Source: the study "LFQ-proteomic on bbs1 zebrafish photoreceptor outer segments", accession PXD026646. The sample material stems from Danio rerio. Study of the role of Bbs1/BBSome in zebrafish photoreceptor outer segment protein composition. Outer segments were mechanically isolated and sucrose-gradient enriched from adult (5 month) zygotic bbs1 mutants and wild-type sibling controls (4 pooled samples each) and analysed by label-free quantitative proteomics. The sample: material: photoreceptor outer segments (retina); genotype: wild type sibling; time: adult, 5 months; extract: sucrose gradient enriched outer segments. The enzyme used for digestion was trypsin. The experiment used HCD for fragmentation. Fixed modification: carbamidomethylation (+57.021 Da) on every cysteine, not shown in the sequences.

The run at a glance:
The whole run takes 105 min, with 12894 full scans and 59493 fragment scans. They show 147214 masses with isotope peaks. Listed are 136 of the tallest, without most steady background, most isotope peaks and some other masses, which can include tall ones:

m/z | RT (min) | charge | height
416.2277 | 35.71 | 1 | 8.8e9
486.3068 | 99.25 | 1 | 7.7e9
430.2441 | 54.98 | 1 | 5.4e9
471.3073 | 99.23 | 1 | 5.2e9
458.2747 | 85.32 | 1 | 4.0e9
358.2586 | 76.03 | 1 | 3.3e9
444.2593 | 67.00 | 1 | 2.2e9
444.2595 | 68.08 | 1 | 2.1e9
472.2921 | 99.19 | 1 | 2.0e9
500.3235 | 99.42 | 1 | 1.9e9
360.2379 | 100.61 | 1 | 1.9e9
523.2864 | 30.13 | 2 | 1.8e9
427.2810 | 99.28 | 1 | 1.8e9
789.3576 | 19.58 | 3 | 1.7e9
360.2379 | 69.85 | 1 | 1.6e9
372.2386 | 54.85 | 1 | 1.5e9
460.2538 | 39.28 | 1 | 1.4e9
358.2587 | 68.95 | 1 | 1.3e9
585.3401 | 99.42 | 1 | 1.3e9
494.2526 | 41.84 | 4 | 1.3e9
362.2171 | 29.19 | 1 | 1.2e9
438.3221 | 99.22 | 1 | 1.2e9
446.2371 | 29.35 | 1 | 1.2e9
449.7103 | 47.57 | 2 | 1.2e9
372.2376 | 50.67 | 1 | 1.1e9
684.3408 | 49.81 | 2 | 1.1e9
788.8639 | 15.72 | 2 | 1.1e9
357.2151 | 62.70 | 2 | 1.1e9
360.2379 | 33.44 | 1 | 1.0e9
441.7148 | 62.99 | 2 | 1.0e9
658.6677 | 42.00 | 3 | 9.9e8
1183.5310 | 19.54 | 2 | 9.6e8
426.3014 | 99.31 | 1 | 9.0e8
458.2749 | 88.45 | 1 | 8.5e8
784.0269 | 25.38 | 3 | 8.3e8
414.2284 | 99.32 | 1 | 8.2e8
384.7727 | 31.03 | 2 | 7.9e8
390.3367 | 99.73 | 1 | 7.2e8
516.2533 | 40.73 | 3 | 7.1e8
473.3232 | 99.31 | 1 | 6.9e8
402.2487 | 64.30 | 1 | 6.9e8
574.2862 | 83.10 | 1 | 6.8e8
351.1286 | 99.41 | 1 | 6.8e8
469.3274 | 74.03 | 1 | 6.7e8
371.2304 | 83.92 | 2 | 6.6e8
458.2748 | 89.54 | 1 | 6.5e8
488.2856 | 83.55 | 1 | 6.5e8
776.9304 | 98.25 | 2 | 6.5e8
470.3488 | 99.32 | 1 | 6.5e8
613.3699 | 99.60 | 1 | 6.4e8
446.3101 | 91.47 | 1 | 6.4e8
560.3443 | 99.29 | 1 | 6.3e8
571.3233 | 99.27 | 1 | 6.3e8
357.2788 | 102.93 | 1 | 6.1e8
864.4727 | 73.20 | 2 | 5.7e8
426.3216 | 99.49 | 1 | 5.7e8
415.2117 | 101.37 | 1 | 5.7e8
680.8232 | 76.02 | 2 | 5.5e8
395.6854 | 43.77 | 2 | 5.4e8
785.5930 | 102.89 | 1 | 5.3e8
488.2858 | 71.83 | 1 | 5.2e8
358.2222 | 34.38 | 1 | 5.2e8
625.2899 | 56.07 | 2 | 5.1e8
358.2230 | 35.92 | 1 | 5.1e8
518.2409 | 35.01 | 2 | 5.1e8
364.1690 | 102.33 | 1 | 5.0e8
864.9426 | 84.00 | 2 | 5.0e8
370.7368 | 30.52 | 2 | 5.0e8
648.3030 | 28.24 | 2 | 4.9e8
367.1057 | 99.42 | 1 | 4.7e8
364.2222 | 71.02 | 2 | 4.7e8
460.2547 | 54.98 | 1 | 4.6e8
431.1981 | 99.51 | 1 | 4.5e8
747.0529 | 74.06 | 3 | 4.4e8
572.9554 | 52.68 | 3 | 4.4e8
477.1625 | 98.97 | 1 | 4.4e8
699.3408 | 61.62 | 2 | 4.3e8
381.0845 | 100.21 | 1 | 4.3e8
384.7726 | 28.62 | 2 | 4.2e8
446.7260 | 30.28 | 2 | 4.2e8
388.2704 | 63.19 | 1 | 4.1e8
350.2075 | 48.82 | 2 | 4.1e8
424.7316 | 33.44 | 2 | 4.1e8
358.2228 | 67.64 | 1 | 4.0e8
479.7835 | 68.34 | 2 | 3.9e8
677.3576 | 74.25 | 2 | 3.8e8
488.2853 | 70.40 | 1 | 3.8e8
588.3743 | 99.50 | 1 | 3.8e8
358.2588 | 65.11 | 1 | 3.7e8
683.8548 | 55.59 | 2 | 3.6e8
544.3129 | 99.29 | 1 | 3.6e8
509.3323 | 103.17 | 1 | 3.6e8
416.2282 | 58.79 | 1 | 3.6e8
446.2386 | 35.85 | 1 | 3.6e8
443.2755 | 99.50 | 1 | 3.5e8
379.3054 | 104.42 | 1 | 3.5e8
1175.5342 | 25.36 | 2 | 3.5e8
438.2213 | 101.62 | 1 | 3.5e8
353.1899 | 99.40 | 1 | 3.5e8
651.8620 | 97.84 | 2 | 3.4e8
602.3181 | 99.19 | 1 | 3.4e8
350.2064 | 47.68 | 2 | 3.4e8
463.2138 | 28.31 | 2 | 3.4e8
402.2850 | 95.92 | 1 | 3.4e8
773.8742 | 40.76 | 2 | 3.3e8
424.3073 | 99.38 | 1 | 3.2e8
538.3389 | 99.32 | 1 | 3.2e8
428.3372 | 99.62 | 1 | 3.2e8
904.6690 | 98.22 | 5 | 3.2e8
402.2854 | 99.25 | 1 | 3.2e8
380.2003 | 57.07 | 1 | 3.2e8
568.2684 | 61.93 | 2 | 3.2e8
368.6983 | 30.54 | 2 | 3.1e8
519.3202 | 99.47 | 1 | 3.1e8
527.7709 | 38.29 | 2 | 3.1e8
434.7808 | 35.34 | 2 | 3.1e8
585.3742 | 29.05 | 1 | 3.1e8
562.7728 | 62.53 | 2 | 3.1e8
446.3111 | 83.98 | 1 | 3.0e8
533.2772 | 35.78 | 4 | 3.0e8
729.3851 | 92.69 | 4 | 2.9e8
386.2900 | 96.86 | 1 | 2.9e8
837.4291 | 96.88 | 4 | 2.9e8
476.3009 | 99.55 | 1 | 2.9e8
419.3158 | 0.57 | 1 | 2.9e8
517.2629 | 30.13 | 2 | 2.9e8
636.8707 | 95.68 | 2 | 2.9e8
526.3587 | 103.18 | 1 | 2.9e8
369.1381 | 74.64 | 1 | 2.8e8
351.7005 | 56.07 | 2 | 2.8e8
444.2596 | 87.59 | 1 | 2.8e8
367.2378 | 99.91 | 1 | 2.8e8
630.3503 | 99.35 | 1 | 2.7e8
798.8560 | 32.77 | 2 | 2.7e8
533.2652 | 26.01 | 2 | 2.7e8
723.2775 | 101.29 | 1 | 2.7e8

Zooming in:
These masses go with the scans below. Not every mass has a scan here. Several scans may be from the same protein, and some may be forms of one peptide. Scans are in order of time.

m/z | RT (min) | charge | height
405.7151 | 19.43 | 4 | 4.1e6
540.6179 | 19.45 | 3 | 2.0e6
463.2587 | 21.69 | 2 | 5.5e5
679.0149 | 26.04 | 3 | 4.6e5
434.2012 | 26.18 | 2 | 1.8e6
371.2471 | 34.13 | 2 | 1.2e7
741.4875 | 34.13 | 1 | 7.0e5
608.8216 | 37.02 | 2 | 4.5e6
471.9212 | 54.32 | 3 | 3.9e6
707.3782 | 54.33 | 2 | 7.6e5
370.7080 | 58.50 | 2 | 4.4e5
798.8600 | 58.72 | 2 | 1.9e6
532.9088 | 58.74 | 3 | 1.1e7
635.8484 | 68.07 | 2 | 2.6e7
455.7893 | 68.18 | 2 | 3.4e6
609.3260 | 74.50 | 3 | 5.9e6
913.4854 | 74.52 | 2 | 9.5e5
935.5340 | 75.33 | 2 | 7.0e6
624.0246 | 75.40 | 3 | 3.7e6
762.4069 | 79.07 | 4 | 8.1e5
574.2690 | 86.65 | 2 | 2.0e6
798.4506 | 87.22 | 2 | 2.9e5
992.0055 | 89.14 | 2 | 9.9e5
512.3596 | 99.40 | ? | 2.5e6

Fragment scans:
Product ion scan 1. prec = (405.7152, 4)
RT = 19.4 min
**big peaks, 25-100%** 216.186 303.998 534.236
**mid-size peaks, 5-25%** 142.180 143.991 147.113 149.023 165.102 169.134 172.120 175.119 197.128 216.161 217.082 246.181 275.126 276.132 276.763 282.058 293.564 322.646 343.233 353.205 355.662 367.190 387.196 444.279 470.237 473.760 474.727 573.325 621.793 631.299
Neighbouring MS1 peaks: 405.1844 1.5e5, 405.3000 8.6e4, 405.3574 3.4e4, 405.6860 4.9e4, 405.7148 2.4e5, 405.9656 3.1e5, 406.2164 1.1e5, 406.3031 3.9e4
Ions assigned: 147.113 y1 +K, 246.181 y2 +V, 343.233 y3 +P, 172.120 y3^2, 444.279 y4 +T, 573.325 y5 +E, 473.760 y8^2 +HHV, 474.727 b8^2
Leading candidate: KTDETVHHVETPVK
Confidence: 0.99

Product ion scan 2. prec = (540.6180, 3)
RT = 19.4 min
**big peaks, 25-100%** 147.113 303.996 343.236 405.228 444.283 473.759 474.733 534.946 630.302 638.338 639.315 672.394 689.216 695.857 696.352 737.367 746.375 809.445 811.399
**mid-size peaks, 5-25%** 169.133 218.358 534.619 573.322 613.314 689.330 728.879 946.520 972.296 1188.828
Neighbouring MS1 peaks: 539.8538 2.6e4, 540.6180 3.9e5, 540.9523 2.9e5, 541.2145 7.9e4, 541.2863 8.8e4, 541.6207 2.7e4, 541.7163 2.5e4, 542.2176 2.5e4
Same neutral mass as scan 1, at another charge and at about the same time. The peaks in common include that scan's b8^2, y1, y3, y4, y5 and y8^2.
Ions assigned: 147.113 y1 +K, 343.236 y3 +PV, 444.283 y4 +T, 573.322 y5 +E, 672.394 y6 +V, 809.445 y7 +H, 405.228 y7^2, 946.520 y8 +H, 473.759 y8^2, 638.338 y11^2 +ETV, 695.857 y12^2 +D, 746.375 y13^2 +T, 811.399 b7, 474.733 b8^2 +H, 639.315 b11^2 +VET, 737.367 b13^2 +PV, 630.302 b11-18^2, 534.619 parent-18^3, 534.946 parent-17^3
Leading candidate: KTDETVHHVETPVK
Confidence: 0.99

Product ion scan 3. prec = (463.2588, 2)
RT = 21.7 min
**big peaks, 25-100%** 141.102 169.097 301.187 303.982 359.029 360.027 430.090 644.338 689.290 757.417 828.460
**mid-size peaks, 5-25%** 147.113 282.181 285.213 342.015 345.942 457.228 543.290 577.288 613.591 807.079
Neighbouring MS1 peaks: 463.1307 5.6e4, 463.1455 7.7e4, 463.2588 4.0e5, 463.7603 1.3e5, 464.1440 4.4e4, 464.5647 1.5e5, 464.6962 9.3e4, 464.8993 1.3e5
Ions assigned: 147.113 y1 +K, 301.187 y3 +PG, 543.290 y6 +NGA, 644.338 y7 +T, 757.417 y8 +L, 828.460 y9 +A, 169.097 b2 +PA, 282.181 b3 +L, 141.102 a2
Leading candidate: PALTNGAPGK
Confidence: 0.99

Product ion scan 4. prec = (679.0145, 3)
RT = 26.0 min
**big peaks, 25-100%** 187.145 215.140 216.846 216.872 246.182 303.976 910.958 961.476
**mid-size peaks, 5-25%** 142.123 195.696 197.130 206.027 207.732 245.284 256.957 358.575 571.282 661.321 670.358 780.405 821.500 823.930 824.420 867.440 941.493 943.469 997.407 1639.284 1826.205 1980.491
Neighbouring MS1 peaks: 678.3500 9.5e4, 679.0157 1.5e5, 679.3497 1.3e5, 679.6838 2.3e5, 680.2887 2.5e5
Ions assigned: 246.182 y2 +VK, 780.405 y16^2, 823.930 y17^2 +S, 867.440 y18^2 +S, 910.958 y19^2 +S, 961.476 y20^2 +T, 215.140 b2 +IT, 197.130 b2-18, 187.145 a2
Leading candidate: ITSSSTASTARPSSTAAPDVK
Confidence: 0.90

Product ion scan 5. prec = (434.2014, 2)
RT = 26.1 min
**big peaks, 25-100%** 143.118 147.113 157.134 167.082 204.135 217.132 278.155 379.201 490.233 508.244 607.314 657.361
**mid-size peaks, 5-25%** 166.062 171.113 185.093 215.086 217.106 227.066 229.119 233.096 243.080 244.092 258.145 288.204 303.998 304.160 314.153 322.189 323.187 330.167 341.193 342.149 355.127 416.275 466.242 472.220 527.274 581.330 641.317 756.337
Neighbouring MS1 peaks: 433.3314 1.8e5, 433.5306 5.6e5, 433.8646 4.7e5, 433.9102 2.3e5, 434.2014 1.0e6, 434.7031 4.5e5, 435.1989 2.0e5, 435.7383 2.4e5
Ions assigned: 147.113 y1 +K, 278.155 y2 +M, 379.201 y3 +T, 508.244 y4 +E, 607.314 y5 +V, 304.160 y5^2, 490.233 y4-18, 243.080 b2-18, 342.149 b3-18, 233.096 a2, 330.167 int. VET
Leading candidate: EMVETMK
Confidence: 0.90

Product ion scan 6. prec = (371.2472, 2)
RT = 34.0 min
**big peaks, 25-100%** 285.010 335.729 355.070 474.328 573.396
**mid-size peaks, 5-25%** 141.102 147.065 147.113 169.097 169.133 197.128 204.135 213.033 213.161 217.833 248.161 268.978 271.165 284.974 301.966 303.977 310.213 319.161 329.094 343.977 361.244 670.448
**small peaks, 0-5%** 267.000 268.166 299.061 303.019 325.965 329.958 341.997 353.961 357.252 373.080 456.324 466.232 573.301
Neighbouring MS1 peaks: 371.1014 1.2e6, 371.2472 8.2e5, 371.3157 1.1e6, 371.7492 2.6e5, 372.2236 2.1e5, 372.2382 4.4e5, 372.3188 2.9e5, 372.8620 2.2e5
Ions assigned: 147.113 y1 +K, 248.161 y2 +T, 361.244 y3 +I, 474.328 y4 +L, 573.396 y5 +V, 670.448 y6 +P, 335.729 y6^2, 169.097 b2 +AP, 268.166 b3 +V, 141.102 a2, 310.213 int. PVL
Leading candidate: APVLITK
Confidence: 0.99

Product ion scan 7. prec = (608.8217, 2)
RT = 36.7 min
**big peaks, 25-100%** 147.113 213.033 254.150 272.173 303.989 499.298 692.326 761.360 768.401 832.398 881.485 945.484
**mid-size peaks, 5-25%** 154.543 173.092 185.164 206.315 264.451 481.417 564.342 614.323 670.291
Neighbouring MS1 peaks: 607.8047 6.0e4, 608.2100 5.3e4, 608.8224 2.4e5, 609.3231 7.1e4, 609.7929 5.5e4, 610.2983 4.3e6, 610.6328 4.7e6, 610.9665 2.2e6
Ions assigned: 272.173 y2 +PR, 499.298 y4 +QV, 614.323 y5 +D, 761.360 y6 +M(ox), 832.398 y7 +A, 173.092 b2 +AT, 768.401 y7-64, 881.485 y8-64, 254.150 b3-18
Leading candidate: ATVLAM(ox)DQVPR
Confidence: 0.99

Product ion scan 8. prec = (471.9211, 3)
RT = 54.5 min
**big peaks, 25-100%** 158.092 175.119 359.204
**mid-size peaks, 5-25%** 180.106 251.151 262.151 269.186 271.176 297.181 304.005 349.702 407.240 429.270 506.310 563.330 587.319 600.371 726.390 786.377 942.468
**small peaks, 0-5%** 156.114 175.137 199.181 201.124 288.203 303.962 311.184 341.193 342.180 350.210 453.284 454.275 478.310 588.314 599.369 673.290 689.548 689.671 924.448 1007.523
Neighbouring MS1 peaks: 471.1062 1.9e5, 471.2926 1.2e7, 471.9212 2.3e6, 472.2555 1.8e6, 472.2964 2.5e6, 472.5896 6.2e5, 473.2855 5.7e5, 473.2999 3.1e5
Ions assigned: 175.119 y1 +R, 262.151 y2 +S, 359.204 y3 +P, 180.106 y3^2, 587.319 y5 +DI, 1007.523 y9, 407.240 b4, 506.310 b5 +V, 563.330 b6 +G, 726.390 b7 +Y, 942.468 b9 +TD, 158.092 y1-17, 341.193 y3-18, 342.180 y3-17, 454.275 y4-18, 478.310 a5, 251.151 int. IH
Leading candidate: GVIHVGYTDIPSR
Confidence: 0.99

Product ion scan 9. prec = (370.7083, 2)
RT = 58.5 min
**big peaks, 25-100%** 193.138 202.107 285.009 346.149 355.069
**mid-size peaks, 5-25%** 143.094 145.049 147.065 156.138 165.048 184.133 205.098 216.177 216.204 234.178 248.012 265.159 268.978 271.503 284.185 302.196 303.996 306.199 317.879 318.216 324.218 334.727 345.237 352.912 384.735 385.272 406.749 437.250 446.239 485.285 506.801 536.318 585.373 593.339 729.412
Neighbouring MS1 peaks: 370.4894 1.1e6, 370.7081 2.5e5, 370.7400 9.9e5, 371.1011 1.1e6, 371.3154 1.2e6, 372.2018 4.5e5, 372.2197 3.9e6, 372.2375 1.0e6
Ions assigned: 536.318 y5, 593.339 y6 +G, 205.098 b2 +FG
Leading candidate: FGIHPVA
Confidence: 0.35

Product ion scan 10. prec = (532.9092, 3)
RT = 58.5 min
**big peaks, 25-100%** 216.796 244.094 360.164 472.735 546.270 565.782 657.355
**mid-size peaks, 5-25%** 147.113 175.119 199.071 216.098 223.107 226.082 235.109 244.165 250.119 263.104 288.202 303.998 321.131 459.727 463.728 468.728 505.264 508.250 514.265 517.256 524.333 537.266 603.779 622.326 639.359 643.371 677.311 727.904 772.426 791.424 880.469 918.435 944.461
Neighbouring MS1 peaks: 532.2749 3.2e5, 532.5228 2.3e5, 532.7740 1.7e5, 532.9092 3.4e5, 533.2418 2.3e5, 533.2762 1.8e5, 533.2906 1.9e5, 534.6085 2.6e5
Ions assigned: 175.119 y1 +R, 288.202 y2 +I, 524.333 y4 +HV, 639.359 y5 +D, 944.461 y8 +GTM(ox), 472.735 y8^2, 546.270 y9^2 +F, 603.779 y10^2 +D, 677.311 y11^2 +F, 244.094 b2 +NE, 622.326 y5-17, 880.469 y8-64, 463.728 y8-18^2, 537.266 y9-18^2, 226.082 b2-18, 216.098 a2
Leading candidate: NEFDFGTM(ox)DHVIR
Confidence: 0.99

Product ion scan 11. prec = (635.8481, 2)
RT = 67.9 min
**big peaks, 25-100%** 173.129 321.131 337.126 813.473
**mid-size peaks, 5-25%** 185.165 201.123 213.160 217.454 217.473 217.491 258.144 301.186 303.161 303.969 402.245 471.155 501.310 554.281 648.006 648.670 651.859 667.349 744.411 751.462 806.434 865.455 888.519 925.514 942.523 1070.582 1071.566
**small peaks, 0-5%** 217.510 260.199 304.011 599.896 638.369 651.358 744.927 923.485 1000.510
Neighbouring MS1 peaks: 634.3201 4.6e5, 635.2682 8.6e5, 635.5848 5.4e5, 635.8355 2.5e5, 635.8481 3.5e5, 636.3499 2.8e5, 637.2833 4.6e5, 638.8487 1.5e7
Ions assigned: 260.199 y2 +IK, 813.473 y7, 942.523 y8 +E, 1070.582 y10 +GA, 201.123 b2 +SL, 258.144 b3 +G, 173.129 a2, 554.281 int. PLEVD
Leading candidate: SLGAEPLEVDIK
Confidence: 0.90

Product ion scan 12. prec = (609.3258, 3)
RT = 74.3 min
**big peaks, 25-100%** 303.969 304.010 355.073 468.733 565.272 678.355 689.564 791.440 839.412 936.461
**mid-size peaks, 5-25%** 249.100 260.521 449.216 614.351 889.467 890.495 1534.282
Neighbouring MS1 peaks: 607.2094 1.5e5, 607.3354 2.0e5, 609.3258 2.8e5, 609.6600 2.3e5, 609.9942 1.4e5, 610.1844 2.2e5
Ions assigned: 449.216 y4, 839.412 y8, 936.461 y9 +P, 468.733 y9^2, 565.272 b5, 678.355 b6 +I, 791.440 b7 +I
Leading candidate: EAHNIIIVPGYGLCAAK
Confidence: 0.90

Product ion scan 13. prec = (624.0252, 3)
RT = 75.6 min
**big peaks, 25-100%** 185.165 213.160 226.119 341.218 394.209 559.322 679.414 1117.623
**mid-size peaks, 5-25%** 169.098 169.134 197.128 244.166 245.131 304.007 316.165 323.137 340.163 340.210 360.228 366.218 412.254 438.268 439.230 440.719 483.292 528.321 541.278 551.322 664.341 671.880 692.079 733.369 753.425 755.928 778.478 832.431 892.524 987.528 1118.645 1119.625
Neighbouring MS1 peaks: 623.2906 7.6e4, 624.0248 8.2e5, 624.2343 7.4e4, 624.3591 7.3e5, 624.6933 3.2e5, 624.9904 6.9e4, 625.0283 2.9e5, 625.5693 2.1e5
Ions assigned: 244.166 y2 +PK, 341.218 y3 +P, 412.254 y4 +A, 483.292 y5 +A, 679.414 y7 +PV, 340.210 y7^2, 778.478 y8 +V, 892.524 y9 +N, 1117.623 y11 +PQ, 559.322 y11^2, 671.880 y13^2 +PQ, 755.928 y15^2 +PA, 213.160 b2 +VL, 360.228 b3 +F, 528.321 b5 +PA, 753.425 b7 +PQ, 185.165 a2, 169.098 int. PA, 169.134 int. VP-28, 197.128 int. VP, 226.119 int. PQ, 316.165 int. FPA, 340.163 int. PQN, 394.209 int. PAPQ, 439.230 int. PQNV, 664.341 int. PQPQNV
Leading candidate: VLFPAPQPQNVPVAAPPK
Confidence: 0.99

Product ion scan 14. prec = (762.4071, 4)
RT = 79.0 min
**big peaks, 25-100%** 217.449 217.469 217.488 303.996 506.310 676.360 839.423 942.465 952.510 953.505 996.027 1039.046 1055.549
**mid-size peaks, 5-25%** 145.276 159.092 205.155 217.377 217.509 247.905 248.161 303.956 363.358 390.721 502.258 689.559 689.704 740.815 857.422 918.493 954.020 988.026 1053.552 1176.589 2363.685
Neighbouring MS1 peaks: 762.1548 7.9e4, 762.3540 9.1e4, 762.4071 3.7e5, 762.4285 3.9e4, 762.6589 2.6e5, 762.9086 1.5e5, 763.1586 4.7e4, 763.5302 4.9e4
Ions assigned: 248.161 y2 +TK, 676.360 y6, 839.423 y7 +Y, 952.510 y8 +L, 1053.552 y9 +T, 996.027 y18^2, 506.310 b5, 942.465 b9, 1055.549 b10 +I, 953.505 b18^2, 988.026 b19-18^2
Leading candidate: GVIHVGYTDIPSRLPTQASTLYSNNITK as its M+1 isotope
Confidence: 0.90

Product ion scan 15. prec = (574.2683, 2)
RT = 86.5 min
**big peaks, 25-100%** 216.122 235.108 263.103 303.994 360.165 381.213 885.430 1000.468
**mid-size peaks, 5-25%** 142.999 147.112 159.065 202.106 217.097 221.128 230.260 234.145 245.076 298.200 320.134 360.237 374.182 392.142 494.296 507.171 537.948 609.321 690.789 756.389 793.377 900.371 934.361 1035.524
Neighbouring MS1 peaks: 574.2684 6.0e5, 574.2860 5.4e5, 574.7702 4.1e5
Ions assigned: 147.112 y1 +K, 234.145 y2 +S, 381.213 y3 +F, 494.296 y4 +I, 609.321 y5 +D, 756.389 y6 +F, 885.430 y7 +E, 1000.468 y8 +D, 263.103 b2 +FD, 392.142 b3 +E, 235.108 a2, 507.171 int. DEFD
Leading candidate: FDEFDIFSK
Confidence: 0.99

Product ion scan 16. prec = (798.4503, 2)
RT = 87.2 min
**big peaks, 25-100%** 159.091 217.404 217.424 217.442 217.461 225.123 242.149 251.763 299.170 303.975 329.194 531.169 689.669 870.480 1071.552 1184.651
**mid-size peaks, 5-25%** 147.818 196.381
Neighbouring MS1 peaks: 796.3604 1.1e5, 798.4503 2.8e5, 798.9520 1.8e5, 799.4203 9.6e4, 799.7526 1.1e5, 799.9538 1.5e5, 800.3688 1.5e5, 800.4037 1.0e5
Ions assigned: 329.194 y3 +PGR, 870.480 y8, 1071.552 y10 +NS, 1184.651 y11 +L, 242.149 b2 +LQ, 299.170 b3 +G, 225.123 b2-17
Leading candidate: LQGLLNSAPLM(ox)LPGR
Confidence: 0.90

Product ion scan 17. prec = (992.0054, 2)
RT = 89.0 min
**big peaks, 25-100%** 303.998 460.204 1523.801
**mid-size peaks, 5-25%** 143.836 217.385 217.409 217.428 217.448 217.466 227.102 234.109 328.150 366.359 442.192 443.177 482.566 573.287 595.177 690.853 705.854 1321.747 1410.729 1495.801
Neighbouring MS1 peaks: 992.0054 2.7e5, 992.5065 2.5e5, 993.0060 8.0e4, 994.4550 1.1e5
Ions assigned: 234.109 y2 +TN, 460.204 y4 +PE, 573.287 y5 +I, 1410.729 b13, 705.854 b13^2, 1523.801 b14 +I, 442.192 y4-18, 443.177 y4-17, 227.102 int. PE, 328.150 int. PET
Leading candidate: SDPIRDSQGLDLLIPETN
Confidence: 0.60

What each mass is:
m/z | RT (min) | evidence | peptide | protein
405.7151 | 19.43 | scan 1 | KTDETVHHVETPVK | Microtubule-associated protein (A0A8M2B9Z3)
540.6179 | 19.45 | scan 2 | KTDETVHHVETPVK | Microtubule-associated protein (A0A8M2B9Z3)
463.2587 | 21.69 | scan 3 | PALTNGAPGK | Microtubule-associated protein (A0A8M2B9Z3)
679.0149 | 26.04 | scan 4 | ITSSSTASTARPSSTAAPDVK | Microtubule-associated protein (A0A8M2B9Z3)
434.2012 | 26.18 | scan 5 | EMVETMK | nnt
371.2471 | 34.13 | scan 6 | APVLITK | nnt
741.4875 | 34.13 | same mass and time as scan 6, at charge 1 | APVLITK | nnt
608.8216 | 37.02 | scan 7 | ATVLAM(ox)DQVPR | nnt
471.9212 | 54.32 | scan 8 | GVIHVGYTDIPSR | nnt
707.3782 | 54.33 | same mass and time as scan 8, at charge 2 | GVIHVGYTDIPSR | nnt
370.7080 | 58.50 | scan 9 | FGIHPVA (only a guess) | nnt, if the peptide is right
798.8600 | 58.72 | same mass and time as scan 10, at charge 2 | NEFDFGTM(ox)DHVIR | nnt
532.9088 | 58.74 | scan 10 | NEFDFGTM(ox)DHVIR | nnt
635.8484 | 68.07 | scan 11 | SLGAEPLEVDIK | nnt
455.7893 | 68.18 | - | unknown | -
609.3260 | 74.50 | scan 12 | EAHNIIIVPGYGLCAAK | nnt
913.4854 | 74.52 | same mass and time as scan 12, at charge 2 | EAHNIIIVPGYGLCAAK | nnt
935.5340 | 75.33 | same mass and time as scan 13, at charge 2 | VLFPAPQPQNVPVAAPPK | nnt
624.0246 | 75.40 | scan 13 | VLFPAPQPQNVPVAAPPK | nnt
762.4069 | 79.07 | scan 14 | GVIHVGYTDIPSRLPTQASTLYSNNITK as its M+1 isotope | nnt
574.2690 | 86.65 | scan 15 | FDEFDIFSK | Microtubule-associated protein (A0A8M2B9Z3)
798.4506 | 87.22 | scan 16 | LQGLLNSAPLM(ox)LPGR | nnt
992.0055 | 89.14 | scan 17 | SDPIRDSQGLDLLIPETN (uncertain) | Microtubule-associated protein (A0A8M2B9Z3), if the peptide is right
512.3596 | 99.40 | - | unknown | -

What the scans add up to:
- Scans 1, 2, 3, 4 and 15: 4 peptides of Microtubule-associated protein (LOC100001114, A0A8M2B9Z3). These scans cover residues 590-598, 637-650, 771-780 and 1013-1033 of its 1219 residues. Scan 17 may belong here too.
- Scans 5, 6, 7, 8, 10, 11, 12, 13, 14 and 16: 10 peptides of NAD(P) transhydrogenase, mitochondrial isoform X1 (nnt, A0AC58I8H8). These scans cover residues 168-178, 264-275, 321-334, 363-390, 408-420, 430-447, 759-773 and 919-935 of its 1079 residues. Scan 9 may belong here too.